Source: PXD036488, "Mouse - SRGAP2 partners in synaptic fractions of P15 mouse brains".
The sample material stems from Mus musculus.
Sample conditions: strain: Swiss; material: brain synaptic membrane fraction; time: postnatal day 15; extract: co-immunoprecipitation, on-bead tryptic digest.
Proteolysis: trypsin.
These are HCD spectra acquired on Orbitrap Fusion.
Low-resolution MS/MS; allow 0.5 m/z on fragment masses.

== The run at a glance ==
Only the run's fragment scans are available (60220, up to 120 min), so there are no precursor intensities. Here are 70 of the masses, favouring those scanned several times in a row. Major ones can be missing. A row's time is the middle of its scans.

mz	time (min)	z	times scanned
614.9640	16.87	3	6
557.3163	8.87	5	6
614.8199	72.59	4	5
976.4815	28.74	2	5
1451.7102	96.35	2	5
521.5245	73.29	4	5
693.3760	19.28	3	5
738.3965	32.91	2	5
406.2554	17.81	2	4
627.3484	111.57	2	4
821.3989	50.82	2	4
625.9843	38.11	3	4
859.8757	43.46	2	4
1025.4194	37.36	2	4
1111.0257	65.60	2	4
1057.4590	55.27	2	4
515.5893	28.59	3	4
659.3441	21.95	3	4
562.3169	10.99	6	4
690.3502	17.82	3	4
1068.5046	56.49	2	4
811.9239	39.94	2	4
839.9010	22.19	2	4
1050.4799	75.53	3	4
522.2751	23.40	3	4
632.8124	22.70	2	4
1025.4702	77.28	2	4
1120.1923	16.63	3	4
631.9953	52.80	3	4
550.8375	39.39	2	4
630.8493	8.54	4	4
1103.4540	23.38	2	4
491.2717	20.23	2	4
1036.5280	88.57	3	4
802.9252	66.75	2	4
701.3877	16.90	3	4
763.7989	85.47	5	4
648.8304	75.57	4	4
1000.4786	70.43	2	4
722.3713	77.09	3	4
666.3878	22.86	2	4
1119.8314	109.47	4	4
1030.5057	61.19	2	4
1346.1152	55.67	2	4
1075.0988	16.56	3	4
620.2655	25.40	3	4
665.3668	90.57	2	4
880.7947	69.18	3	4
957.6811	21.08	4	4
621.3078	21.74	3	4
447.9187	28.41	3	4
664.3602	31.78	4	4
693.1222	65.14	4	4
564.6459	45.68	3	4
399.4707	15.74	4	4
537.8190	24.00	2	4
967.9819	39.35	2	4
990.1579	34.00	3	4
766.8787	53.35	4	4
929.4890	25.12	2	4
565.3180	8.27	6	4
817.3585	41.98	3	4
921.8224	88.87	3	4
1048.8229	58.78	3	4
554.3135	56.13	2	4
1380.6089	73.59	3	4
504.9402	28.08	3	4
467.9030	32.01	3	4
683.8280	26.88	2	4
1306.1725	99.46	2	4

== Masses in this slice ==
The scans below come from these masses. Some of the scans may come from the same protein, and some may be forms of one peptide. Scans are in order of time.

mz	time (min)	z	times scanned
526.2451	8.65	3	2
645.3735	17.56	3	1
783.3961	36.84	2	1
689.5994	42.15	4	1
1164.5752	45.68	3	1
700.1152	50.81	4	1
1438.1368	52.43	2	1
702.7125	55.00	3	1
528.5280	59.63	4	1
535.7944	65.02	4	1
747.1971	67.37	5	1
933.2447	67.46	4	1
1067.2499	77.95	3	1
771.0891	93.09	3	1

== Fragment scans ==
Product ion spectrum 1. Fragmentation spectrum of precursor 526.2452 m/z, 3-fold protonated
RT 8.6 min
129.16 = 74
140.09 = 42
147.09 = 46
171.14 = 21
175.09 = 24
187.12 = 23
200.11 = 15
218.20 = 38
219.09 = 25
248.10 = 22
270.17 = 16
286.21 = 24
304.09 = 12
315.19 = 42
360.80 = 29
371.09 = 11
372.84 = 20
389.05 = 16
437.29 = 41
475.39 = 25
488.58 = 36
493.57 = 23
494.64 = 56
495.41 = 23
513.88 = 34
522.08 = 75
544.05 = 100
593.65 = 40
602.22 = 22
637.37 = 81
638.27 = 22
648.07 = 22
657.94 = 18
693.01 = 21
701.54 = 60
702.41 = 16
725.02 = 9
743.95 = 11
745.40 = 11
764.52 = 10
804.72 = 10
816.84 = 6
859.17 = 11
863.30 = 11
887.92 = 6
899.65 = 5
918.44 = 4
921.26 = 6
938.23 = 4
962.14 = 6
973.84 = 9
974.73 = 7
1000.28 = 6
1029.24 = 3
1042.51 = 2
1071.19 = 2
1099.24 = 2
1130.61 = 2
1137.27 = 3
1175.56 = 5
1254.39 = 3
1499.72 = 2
Match: SSESVVDEDGGRSPR
Est. probability: 99%
Not ruled out: none in contention
Source protein: Microtubule-associated serine/threonine-protein kinase 3 (Mast3, Q3U214)
Ion assignments: 544.05 = y10^2, 637.37 = y12^2, 701.54 = y13^2 or b14^2, 494.64 = y9^2, 147.09 = a2, 315.19 = y6^2, 437.29 = y8^2, 593.65 = y11^2, 175.09 = y1 or b2, 693.01 = b14-H2O^2 or y13-H2O^2, 372.84 = y7^2, 304.09 = b3, 745.40 = y14^2

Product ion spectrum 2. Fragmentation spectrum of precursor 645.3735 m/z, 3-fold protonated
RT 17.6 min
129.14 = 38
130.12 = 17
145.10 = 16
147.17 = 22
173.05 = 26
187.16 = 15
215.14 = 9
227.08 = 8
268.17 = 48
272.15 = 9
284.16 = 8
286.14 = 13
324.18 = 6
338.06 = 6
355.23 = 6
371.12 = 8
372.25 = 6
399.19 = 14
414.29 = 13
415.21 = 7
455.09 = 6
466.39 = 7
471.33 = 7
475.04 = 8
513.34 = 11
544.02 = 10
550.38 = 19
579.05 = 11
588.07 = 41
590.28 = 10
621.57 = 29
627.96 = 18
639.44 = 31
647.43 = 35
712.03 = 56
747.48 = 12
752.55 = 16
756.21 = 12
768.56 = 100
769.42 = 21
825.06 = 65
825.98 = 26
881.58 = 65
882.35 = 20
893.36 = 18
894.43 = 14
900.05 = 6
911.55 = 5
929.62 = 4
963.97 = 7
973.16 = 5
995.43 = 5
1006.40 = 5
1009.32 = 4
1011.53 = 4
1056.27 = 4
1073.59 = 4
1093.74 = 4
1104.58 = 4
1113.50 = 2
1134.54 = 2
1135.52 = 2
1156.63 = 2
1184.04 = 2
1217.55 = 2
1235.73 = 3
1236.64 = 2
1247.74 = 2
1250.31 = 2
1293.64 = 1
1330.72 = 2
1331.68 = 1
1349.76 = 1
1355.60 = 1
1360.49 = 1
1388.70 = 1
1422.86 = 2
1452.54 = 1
Match: ATLLLEHVERKETPGLK
Est. probability: 99%
Not ruled out: none in contention
Source protein: Long-chain-fatty-acid--CoA ligase 6 (Acsl6, Q91WC3)
Ion assignments: 768.56 = y13^2, 825.06 = y14^2, 881.58 = y15^2, 712.03 = y12^2, 268.17 = b3-H2O, 588.07 = y15^3, 129.14 = y1-H2O, 647.43 = y11^2, 639.44 = parent-H2O^3, 173.05 = b2, 147.17 = y1, 550.38 = y14^3, 145.10 = a2, 399.19 = b4, 286.14 = b3, 414.29 = y4, 579.05 = y10^2, 475.04 = y12^3, 1006.40 = b9, 911.55 = y8-NH3, 1156.63 = y10, 1422.86 = y12, 1293.64 = y11

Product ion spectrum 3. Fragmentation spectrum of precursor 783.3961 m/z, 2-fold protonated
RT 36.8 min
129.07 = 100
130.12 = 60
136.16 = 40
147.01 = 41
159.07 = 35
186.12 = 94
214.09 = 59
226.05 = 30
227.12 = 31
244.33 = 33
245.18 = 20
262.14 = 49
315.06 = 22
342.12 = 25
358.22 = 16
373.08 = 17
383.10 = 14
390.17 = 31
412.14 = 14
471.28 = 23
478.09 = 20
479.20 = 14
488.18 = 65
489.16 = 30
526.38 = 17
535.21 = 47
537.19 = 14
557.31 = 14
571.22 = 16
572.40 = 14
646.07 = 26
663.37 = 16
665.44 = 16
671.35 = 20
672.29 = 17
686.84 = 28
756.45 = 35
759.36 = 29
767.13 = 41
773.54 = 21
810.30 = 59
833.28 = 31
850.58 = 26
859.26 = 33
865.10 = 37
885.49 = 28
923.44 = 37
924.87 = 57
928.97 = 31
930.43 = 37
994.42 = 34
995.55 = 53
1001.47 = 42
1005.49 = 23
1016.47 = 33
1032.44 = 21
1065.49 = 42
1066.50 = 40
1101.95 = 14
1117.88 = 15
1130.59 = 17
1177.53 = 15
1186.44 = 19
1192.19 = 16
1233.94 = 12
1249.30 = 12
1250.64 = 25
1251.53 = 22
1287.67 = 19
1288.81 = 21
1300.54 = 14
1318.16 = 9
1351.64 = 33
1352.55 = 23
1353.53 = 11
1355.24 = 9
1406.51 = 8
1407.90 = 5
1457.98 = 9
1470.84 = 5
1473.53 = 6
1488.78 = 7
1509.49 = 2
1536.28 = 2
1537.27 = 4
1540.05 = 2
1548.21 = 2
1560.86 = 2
Match: NVTGQAALFQGPSM(ox)K with an M+1 precursor
Est. probability: 99%
Not ruled out: none in contention
Source protein: Phosphatase and actin regulator 3 (Phactr3, Q8BYK5)
Ion assignments: 129.07 = y1-H2O, 186.12 = a2, 214.09 = b2, 810.30 = y7, 535.21 = y5, 1065.49 = y10, 147.01 = y1, 923.44 = y8, 994.42 = y9, 1351.64 = y13, 885.49 = b9-NH3, 1250.64 = y12, 1352.55 = y13 M+1, 1251.53 = y12 M+1, 315.06 = b3, 478.09 = y4, 571.22 = b6, 663.37 = y6

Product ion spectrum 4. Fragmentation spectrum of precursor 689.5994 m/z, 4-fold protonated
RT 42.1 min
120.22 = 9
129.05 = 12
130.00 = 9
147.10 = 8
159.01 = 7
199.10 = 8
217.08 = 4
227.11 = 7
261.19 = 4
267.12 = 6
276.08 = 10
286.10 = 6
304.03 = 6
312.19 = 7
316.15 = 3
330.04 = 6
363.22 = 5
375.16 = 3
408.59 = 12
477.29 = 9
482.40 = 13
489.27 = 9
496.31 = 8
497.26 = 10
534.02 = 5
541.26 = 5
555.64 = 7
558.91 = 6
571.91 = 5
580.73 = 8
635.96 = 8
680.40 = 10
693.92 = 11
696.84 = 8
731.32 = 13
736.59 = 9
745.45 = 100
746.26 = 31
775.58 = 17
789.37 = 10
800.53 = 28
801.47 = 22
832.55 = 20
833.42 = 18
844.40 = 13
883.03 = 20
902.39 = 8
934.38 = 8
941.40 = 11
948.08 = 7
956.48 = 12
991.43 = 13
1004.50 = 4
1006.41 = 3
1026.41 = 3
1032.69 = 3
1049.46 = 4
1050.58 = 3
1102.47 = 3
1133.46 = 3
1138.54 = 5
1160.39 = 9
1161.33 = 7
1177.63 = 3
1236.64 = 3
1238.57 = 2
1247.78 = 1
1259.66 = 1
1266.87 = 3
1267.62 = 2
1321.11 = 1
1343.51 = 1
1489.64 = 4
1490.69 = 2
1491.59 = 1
Match: KEKESEIFFQPSQGYRPPPFSEK
Est. probability: 99%
Not ruled out: none in contention
Source protein: DmX-like protein 2 (Dmxl2, Q8BPN8)
Ion assignments: 745.45 = y13^2, 800.53 = y14-H2O^2, 883.03 = y15^2, 731.32 = b6, 991.43 = b8, 844.40 = b7, 129.05 = y1-H2O, 956.48 = y16^2, 276.08 = y2, 497.26 = b4-H2O or y13^3, 120.22 = imm(F), 696.84 = y12^2, 496.31 = b8^2, 147.10 = y1, 304.03 = y5^2, 363.22 = y3, 1138.54 = b9, 1489.64 = y13, 1102.47 = y9-H2O, 1177.63 = y10, 1026.41 = b17^2, 1490.69 = y13 M+1

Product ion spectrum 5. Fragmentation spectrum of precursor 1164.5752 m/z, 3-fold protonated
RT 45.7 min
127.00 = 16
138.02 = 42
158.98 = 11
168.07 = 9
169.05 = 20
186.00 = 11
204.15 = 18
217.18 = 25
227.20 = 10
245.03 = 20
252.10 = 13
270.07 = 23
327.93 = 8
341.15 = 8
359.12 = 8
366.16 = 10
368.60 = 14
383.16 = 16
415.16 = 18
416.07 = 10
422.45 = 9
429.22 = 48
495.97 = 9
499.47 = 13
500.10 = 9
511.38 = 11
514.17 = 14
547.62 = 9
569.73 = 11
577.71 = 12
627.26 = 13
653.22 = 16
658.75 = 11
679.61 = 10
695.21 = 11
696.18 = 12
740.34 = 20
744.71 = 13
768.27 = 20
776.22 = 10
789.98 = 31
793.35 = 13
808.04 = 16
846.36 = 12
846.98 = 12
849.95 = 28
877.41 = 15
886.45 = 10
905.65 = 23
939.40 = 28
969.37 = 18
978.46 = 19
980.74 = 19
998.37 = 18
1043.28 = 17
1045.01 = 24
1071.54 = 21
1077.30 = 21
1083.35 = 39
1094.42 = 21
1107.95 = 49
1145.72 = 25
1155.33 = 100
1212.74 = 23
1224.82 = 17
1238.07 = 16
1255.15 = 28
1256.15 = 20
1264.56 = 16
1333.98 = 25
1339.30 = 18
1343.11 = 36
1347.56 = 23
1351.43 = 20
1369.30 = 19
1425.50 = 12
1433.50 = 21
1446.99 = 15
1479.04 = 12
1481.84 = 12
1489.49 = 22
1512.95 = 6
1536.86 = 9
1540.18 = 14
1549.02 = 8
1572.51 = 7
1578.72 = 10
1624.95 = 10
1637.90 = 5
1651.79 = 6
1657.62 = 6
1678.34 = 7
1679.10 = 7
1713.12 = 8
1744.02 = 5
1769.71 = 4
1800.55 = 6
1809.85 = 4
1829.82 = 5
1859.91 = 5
Match: IMPATLGATQAQPESSVGSSPSQTAVQVDSHPGQK
Est. probability: 90%
Not ruled out: none in contention
Source protein: BRD4-interacting chromatin-remodeling complex-associated protein-like (Bicral, Q8CHH5)
Ion assignments: 1155.33 = y23^2 or b24-H2O^2, 429.22 = y4, 138.02 = y2^2, 1083.35 = y33^3, 789.98 = y15^2, 217.18 = a2, 905.65 = y18^2, 1433.50 = y29^2, 1094.42 = y10, 768.27 = y7, 245.03 = b2, 1369.30 = y27^2, 978.46 = y9-NH3, 998.37 = y20^2, 653.22 = y6, 877.41 = y17^2, 1540.18 = y31^2, 514.17 = b5, 627.26 = b6, 1481.84 = y14, 695.21 = y21^3, 1578.72 = y15, 1809.85 = y18

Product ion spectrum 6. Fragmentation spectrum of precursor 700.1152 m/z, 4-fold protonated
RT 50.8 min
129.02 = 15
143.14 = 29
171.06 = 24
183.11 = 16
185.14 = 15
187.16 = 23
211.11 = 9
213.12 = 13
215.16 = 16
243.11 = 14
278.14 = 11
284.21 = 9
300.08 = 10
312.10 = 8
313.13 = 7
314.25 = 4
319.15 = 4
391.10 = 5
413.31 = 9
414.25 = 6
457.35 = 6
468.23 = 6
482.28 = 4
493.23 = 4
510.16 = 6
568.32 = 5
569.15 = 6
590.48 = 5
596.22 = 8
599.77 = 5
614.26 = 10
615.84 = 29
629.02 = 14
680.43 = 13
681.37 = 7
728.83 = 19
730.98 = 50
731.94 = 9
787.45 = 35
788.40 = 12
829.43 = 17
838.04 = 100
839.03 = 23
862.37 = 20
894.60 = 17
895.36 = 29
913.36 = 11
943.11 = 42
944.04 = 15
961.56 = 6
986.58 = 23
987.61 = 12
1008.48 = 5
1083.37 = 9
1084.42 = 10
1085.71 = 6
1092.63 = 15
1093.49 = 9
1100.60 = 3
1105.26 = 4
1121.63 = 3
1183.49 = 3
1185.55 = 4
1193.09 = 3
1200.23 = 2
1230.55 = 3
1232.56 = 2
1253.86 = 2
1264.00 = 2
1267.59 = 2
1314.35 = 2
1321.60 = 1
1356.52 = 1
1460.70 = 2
Match: AVLESNPDSPITITEPYRTLSGHTAK
Est. probability: 99%
Not ruled out: none in contention
Source protein: Gem-associated protein 5 (Gemin5, B7ZN04)
Ion assignments: 838.04 = y15^2, 730.98 = y13^2, 943.11 = y17^2, 787.45 = y14^2, 143.14 = a2, 895.36 = b9-H2O, 615.84 = y11^2, 171.06 = b2, 986.58 = y18^2, 728.83 = y20^3, 894.60 = y16^2, 829.43 = y15-NH3^2 or y15-H2O^2, 129.02 = y1-H2O, 1092.63 = y20^2, 629.02 = y17^3, 680.43 = y12^2, 913.36 = b9, 614.26 = b6, 413.31 = b4, 284.21 = b3, 596.22 = b6-H2O, 482.28 = b5-H2O, 319.15 = y3, 1193.09 = y22^2, 1230.55 = y11, 1460.70 = y13

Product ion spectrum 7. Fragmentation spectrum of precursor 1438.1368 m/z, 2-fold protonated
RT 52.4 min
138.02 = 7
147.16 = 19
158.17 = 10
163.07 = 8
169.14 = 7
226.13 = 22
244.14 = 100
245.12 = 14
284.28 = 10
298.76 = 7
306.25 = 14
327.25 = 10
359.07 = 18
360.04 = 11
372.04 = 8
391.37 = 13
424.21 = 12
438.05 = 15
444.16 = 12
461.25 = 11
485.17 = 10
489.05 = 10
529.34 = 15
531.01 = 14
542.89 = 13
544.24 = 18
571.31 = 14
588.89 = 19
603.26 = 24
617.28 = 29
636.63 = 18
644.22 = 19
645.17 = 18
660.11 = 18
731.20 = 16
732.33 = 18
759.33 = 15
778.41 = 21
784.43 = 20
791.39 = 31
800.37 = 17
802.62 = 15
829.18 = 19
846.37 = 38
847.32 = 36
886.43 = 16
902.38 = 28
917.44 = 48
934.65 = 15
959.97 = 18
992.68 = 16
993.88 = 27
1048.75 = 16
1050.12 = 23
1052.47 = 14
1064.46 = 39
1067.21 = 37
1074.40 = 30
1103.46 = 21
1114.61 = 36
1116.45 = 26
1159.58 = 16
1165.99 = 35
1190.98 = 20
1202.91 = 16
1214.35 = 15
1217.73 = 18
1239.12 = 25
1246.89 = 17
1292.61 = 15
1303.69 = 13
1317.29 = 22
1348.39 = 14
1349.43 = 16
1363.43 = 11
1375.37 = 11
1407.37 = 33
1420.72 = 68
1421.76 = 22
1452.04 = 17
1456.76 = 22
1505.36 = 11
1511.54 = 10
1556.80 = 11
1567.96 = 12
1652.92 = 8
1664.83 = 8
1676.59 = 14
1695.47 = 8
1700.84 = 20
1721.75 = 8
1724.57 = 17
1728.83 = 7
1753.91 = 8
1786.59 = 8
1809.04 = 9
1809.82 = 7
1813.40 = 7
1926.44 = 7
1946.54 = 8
Match: SGSDDVTNAGYSAANSNSIFANSTNADPK
Est. probability: 90%
Not ruled out: none in contention
Source protein: BRD4-interacting chromatin-remodeling complex-associated protein-like (Bicral, Q8CHH5)
Ion assignments: 244.14 = y2, 917.44 = y9, 1064.46 = y10, 846.37 = y8, 1067.21 = b11, 226.13 = y2-H2O, 147.16 = y1, 644.22 = b7-H2O, 732.33 = y7, 359.07 = y3, 544.24 = y5, 886.43 = b10-H2O, 1159.58 = y11-H2O, 759.33 = b8-NH3, 444.16 = b5-H2O, 1721.75 = y17

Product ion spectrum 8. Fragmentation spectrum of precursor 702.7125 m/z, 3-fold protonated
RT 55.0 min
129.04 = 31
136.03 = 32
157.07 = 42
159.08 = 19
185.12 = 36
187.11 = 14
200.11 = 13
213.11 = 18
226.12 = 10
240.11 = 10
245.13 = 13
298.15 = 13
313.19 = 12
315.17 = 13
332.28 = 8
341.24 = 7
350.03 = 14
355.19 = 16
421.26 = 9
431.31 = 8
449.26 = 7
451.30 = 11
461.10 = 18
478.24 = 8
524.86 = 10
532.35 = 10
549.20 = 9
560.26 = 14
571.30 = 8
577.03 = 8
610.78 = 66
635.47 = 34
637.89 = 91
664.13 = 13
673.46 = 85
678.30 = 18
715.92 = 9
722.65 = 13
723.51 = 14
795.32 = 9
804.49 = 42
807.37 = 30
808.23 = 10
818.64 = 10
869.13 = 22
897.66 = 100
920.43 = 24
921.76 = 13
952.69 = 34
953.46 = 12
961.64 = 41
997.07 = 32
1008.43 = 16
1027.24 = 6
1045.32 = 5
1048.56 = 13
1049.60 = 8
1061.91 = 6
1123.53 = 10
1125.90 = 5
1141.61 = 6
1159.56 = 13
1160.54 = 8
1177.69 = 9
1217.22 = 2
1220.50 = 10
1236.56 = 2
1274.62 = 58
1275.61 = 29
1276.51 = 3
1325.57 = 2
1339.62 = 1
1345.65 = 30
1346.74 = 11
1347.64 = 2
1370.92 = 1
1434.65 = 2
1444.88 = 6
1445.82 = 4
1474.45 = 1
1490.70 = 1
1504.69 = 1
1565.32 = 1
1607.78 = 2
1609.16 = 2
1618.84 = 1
Match: LAQGEYVAPEKIENIYIR
Est. probability: 99%
Not ruled out: none in contention
Source protein: Long-chain-fatty-acid--CoA ligase 6 (Acsl6, Q91WC3)
Ion assignments: 897.66 = y15^2, 637.89 = y10^2, 673.46 = y11^2, 1274.62 = y10, 804.49 = y13^2, 157.07 = a2 or y1-H2O, 961.64 = y16^2, 185.12 = b2, 136.03 = imm(Y), 997.07 = y17^2, 807.37 = y6, 1345.65 = y11, 1275.61 = y10 M+1, 920.43 = y7, 869.13 = y14^2, 678.30 = y5, 722.65 = y12^2, 1159.56 = y9-H2O, 1048.56 = y8, 313.19 = b3, 1346.74 = y11 M+1, 451.30 = y3, 524.86 = y8^2, 226.12 = y3^2, 808.23 = y6 M+1, 795.32 = y13-H2O^2, 1177.69 = y9, 1049.60 = y8 M+1, 1160.54 = y9-H2O M+1, 449.26 = y11^3, 1444.88 = y12, 1445.82 = y12 M+1, 1607.78 = y13

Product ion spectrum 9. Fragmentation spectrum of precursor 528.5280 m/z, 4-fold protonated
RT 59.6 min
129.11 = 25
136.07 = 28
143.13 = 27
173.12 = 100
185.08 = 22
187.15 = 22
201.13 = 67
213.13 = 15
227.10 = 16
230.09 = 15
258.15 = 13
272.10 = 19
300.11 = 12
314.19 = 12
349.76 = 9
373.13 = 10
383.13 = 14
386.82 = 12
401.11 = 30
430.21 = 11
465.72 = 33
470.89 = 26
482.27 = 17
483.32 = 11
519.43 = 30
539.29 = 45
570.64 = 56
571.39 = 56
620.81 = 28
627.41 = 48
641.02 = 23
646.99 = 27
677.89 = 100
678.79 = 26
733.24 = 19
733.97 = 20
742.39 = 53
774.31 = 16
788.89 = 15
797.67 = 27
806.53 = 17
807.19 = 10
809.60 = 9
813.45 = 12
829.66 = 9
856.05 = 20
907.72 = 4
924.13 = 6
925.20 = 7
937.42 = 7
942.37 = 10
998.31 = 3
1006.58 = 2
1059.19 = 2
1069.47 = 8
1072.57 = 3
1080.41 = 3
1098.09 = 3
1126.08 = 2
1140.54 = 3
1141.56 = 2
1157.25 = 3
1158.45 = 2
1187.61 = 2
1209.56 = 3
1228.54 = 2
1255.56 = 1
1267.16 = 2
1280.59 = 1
Match: TVAEVQETLAEMIRQHQK
Est. probability: 99%
Not ruled out: none in contention
Source protein: Gem-associated protein 5 (Gemin5, B7ZN04)
Ion assignments: 173.12 = a2, 677.89 = y11^2, 201.13 = b2, 570.64 = y9^2, 742.39 = y12^2, 627.41 = y10^2, 401.11 = b4, 470.89 = y7^2, 129.11 = y1-H2O, 856.05 = y14^2, 272.10 = b3, 482.27 = b5-H2O, 806.53 = y13^2, 383.13 = b4-H2O, 258.15 = y2-NH3, 373.13 = a4, 809.60 = y6, 1069.47 = y8, 1140.54 = y9, 1141.56 = y9 M+1

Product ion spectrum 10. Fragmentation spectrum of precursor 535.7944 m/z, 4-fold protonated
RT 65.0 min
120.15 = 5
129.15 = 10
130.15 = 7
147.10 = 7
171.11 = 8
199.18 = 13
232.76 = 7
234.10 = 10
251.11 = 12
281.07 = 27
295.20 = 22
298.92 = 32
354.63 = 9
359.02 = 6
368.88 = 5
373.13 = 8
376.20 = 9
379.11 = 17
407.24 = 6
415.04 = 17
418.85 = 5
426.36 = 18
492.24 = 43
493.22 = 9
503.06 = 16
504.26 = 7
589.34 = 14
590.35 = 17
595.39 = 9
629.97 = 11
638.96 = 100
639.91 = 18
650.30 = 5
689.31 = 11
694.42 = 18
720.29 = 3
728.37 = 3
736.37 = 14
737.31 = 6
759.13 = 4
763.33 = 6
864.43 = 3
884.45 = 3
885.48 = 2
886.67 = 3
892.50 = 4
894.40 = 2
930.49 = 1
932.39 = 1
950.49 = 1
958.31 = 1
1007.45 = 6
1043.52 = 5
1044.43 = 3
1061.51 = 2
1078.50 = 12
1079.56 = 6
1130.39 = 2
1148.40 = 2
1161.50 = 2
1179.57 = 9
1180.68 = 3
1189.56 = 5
Match: LHQLPFQPTADELRFLSK
Est. probability: 99%
Not ruled out: none in contention
Source protein: Microtubule-associated serine/threonine-protein kinase 3 (Mast3, Q3U214)
Ion assignments: 638.96 = y11^2, 492.24 = b4, 295.20 = b5^2, 426.36 = y11^3, 590.35 = y10^2, 379.11 = b3, 589.34 = b5, 736.37 = b6, 1078.50 = y9, 251.11 = b2, 689.31 = b12^2, 129.15 = y1-H2O, 234.10 = y2, 1179.57 = y10, 493.22 = b4 M+1, 147.10 = y1, 763.33 = y6, 1007.45 = y8, 737.31 = b6 M+1, 1079.56 = y9 M+1, 650.30 = y5, 120.15 = imm(F), 368.88 = b6^2, 892.50 = y7, 864.43 = b7, 1180.68 = y10 M+1, 1061.51 = y9-NH3

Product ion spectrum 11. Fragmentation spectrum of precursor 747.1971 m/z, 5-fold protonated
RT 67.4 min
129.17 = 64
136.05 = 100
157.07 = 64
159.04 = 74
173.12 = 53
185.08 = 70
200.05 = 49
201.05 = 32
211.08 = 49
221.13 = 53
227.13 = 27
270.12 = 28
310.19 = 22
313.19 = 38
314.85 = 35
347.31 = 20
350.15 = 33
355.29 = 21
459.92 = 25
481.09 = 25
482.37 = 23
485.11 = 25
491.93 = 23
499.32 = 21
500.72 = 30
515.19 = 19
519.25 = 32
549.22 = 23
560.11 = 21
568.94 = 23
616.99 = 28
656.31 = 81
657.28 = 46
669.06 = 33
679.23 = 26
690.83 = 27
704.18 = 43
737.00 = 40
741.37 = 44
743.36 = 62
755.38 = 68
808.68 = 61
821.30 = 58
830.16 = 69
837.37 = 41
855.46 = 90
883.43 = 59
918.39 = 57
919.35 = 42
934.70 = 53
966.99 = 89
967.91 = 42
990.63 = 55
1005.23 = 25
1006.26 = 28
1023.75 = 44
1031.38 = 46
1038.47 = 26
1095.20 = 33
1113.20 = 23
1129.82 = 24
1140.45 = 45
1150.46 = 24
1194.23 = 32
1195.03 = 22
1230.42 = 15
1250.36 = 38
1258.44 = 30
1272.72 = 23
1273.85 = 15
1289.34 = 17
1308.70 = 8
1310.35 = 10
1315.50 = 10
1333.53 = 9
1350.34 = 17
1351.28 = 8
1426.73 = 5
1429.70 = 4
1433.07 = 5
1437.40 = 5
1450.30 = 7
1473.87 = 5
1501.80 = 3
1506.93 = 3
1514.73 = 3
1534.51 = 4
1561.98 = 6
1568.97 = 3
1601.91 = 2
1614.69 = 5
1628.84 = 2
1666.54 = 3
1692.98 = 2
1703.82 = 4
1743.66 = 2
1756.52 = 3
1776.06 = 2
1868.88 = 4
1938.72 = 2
Match: LAQGEYVAPEKIENIYIRSEPVAQIYVHGDSLK with an M+2 precursor
Est. probability: 98%
Not ruled out: none in contention
Source protein: Long-chain-fatty-acid--CoA ligase 6 (Acsl6, Q91WC3)
Ion assignments: 136.05 = imm(Y), 966.99 = b17^2 or y25^3, 656.31 = y6, 185.08 = b2, 755.38 = y7, 157.07 = a2, 918.39 = y8, 990.63 = y26^3, 934.70 = y24^3, 657.28 = y6 M+1, 1031.38 = y9, 1023.75 = y27^3, 919.35 = y8 M+1, 313.19 = b3, 519.25 = y5, 1038.47 = y18^2, 459.92 = y8^2, 1272.72 = y22^2, 499.32 = b5, 347.31 = y3, 1350.34 = b24^2, 1426.73 = y13, 1514.73 = a14

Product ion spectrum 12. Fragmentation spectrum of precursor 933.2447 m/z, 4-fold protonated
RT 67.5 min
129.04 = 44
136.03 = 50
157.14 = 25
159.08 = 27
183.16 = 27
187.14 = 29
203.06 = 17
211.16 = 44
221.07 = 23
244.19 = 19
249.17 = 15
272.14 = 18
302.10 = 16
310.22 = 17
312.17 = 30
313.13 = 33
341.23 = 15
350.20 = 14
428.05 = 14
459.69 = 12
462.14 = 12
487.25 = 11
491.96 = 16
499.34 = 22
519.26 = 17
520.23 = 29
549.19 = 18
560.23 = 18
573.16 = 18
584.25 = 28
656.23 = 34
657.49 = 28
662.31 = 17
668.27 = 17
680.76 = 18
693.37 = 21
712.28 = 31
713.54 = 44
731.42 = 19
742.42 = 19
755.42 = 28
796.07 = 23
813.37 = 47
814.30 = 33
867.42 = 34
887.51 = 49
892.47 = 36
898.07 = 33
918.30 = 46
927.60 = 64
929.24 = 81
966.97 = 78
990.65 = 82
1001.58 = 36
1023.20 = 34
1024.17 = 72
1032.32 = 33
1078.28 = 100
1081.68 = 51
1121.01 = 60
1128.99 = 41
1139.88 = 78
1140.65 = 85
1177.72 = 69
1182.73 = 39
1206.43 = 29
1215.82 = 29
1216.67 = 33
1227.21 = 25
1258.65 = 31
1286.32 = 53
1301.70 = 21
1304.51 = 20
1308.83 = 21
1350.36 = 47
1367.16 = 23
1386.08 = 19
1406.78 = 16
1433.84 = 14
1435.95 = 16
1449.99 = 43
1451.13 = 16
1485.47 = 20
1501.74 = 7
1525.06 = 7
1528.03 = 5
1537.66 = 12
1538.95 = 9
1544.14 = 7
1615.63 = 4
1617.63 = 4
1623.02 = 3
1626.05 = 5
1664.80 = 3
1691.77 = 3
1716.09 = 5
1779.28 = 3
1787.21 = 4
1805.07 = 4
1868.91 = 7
Compared with scan 8, the neutral mass is about 1623.83 Da heavier. The peaks in common include that scan's b3. Shifted by that mass, divided by the ion's charge: that scan's y10^2 to 1449.99 (y25^2 here), y11^2 to 1485.47 (y26^2 here), y11^3 to 990.65 (y26^3 here).
Match: LAQGEYVAPEKIENIYIRSEPVAQIYVHGDSLK
Est. probability: 99%
Not ruled out: none in contention
Source protein: Long-chain-fatty-acid--CoA ligase 6 (Acsl6, Q91WC3)
Ion assignments: 1078.28 = y28^3, 990.65 = y26^3, 966.97 = b17^2 or y25^3, 1139.88 = y30^3, 1121.01 = y29^3, 1286.32 = b23^2, 136.03 = imm(Y), 1350.36 = b24^2, 918.30 = y8, 129.04 = y1-H2O, 1449.99 = y25^2, 1128.99 = b30^3, 1182.73 = y31^3, 656.23 = y6, 313.13 = b3, 1206.43 = y32^3, 755.42 = y7, 157.14 = a2 or b3^2, 499.34 = b5, 1485.47 = y26^2, 519.26 = y5, 662.31 = b6, 1406.78 = b25^2, 459.69 = y8^2, 462.14 = y4, 1537.66 = b27^2 or y14-H2O

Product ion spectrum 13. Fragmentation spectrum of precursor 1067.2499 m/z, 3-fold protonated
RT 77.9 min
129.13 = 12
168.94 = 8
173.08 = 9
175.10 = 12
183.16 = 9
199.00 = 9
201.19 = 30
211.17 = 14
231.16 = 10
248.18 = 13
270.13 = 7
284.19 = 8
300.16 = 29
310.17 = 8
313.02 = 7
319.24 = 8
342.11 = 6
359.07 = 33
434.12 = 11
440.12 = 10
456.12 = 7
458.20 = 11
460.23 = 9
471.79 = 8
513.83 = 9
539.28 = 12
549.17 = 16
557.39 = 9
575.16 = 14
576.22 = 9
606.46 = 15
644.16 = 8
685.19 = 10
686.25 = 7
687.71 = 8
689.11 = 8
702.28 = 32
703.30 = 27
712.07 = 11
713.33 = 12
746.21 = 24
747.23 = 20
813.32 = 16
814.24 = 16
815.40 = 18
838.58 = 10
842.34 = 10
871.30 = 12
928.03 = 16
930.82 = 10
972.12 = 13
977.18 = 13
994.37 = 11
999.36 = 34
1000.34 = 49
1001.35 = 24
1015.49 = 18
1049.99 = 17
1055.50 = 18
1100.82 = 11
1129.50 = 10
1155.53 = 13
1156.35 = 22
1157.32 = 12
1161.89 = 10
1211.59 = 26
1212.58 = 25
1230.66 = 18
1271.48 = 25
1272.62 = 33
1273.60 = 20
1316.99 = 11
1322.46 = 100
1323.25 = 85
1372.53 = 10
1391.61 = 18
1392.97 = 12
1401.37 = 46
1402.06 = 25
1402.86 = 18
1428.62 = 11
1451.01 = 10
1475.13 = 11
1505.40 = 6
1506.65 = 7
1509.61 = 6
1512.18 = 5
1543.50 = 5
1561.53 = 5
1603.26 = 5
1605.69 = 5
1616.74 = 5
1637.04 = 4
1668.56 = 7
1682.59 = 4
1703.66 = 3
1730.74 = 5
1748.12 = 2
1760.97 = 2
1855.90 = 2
Match: SLVVGTPSPTLSRPLSPLSVPTAGNSPLDSPR
Est. probability: 90%
Not ruled out: none in contention
Source protein: Microtubule-associated serine/threonine-protein kinase 3 (Mast3, Q3U214)
Ion assignments: 1322.46 = y26^2, 1401.37 = y28^2, 359.07 = y3, 201.19 = b2, 300.16 = b3, 1211.59 = y12, 1212.58 = y12 M+1, 1230.66 = y24^2, 606.46 = y12^2, 539.28 = b6-H2O, 1392.97 = b14 or y28-NH3^2, 175.10 = y1, 838.58 = b9, 1129.50 = b23^2, 1451.01 = y29^2, 1372.53 = y27^2, 557.39 = b6, 183.16 = b2-H2O, 173.08 = a2, 471.79 = y9^2, 342.11 = y3-NH3

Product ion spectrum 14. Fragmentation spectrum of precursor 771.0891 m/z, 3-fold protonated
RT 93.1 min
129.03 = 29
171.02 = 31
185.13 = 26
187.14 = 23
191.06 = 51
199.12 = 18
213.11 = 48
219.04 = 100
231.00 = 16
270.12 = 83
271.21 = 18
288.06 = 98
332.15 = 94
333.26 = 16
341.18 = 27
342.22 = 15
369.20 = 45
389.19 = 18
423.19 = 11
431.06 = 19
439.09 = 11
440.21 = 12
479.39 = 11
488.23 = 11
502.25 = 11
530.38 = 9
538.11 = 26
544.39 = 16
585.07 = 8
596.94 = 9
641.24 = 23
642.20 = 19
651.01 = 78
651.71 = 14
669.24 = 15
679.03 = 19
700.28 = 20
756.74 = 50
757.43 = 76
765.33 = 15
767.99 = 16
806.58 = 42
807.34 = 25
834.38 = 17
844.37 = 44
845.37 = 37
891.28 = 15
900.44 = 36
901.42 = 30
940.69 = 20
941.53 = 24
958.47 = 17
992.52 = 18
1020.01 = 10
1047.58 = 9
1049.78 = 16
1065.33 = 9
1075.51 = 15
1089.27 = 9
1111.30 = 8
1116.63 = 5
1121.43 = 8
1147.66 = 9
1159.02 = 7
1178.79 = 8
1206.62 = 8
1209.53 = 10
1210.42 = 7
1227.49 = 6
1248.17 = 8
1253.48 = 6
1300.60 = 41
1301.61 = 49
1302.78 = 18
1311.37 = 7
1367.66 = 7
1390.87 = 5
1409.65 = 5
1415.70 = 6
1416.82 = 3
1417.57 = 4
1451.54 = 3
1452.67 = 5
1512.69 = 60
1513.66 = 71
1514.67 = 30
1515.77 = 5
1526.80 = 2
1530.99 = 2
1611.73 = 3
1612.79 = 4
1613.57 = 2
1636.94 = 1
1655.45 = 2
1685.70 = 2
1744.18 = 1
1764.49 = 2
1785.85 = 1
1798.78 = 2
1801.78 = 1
Match: AFLVGIVVPDPEVMPSWAQKK
Est. probability: 98%
Not ruled out: none in contention
Source protein: Long-chain-fatty-acid--CoA ligase 6 (Acsl6, Q91WC3)
Ion assignments: 219.04 = b2, 332.15 = b3, 651.01 = y11^2, 1513.66 = y13 M+1, 1512.69 = y13, 191.06 = a2, 756.74 = y13^2, 844.37 = y7, 806.58 = y14^2, 1300.60 = y11, 129.03 = y1-H2O, 538.11 = y14^3 or y9^2, 700.28 = b7 or y12-NH3^2, 958.47 = y8-NH3, 669.24 = b13^2, 765.33 = parent-H2O^3, 488.23 = b5, 423.19 = y7^2, 1415.70 = y12, 1612.79 = y14 M+1, 1611.73 = y14, 1416.82 = y12 M+1

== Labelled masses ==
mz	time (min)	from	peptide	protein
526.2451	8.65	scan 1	SSESVVDEDGGRSPR	Mast3
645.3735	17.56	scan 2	ATLLLEHVERKETPGLK	Acsl6
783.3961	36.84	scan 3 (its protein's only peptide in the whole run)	NVTGQAALFQGPSM(ox)K with an M+1 precursor	Phactr3 (rests on one peptide)
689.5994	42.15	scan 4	KEKESEIFFQPSQGYRPPPFSEK	Dmxl2
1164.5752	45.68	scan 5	IMPATLGATQAQPESSVGSSPSQTAVQVDSHPGQK	Bicral
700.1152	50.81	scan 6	AVLESNPDSPITITEPYRTLSGHTAK	Gemin5
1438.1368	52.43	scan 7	SGSDDVTNAGYSAANSNSIFANSTNADPK	Bicral
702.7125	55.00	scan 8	LAQGEYVAPEKIENIYIR	Acsl6
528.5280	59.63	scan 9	TVAEVQETLAEMIRQHQK	Gemin5
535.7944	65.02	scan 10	LHQLPFQPTADELRFLSK	Mast3
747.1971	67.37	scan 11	LAQGEYVAPEKIENIYIRSEPVAQIYVHGDSLK with an M+2 precursor	Acsl6
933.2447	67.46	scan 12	LAQGEYVAPEKIENIYIRSEPVAQIYVHGDSLK	Acsl6
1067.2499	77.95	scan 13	SLVVGTPSPTLSRPLSPLSVPTAGNSPLDSPR	Mast3
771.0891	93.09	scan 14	AFLVGIVVPDPEVMPSWAQKK	Acsl6

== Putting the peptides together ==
- Scans 1, 10 and 13: 3 peptides of Microtubule-associated serine/threonine-protein kinase 3 (Mast3, Q3U214). These scans cover residues 54-85, 135-152 and 156-170 of its 1321 residues.
- Scans 2, 8, 11, 12 and 14: 4 peptides of Long-chain-fatty-acid--CoA ligase 6 (Acsl6, Q91WC3). These scans cover residues 206-222 and 562-615 of its 697 residues.
- Scans 5 and 7: 2 peptides of BRD4-interacting chromatin-remodeling complex-associated protein-like (Bicral, Q8CHH5). These scans cover residues 30-58 and 654-688 of its 1074 residues.
- Scans 6 and 9: 2 peptides of Gem-associated protein 5 (Gemin5, B7ZN04). These scans cover residues 616-641 and 1363-1380 of its 1503 residues.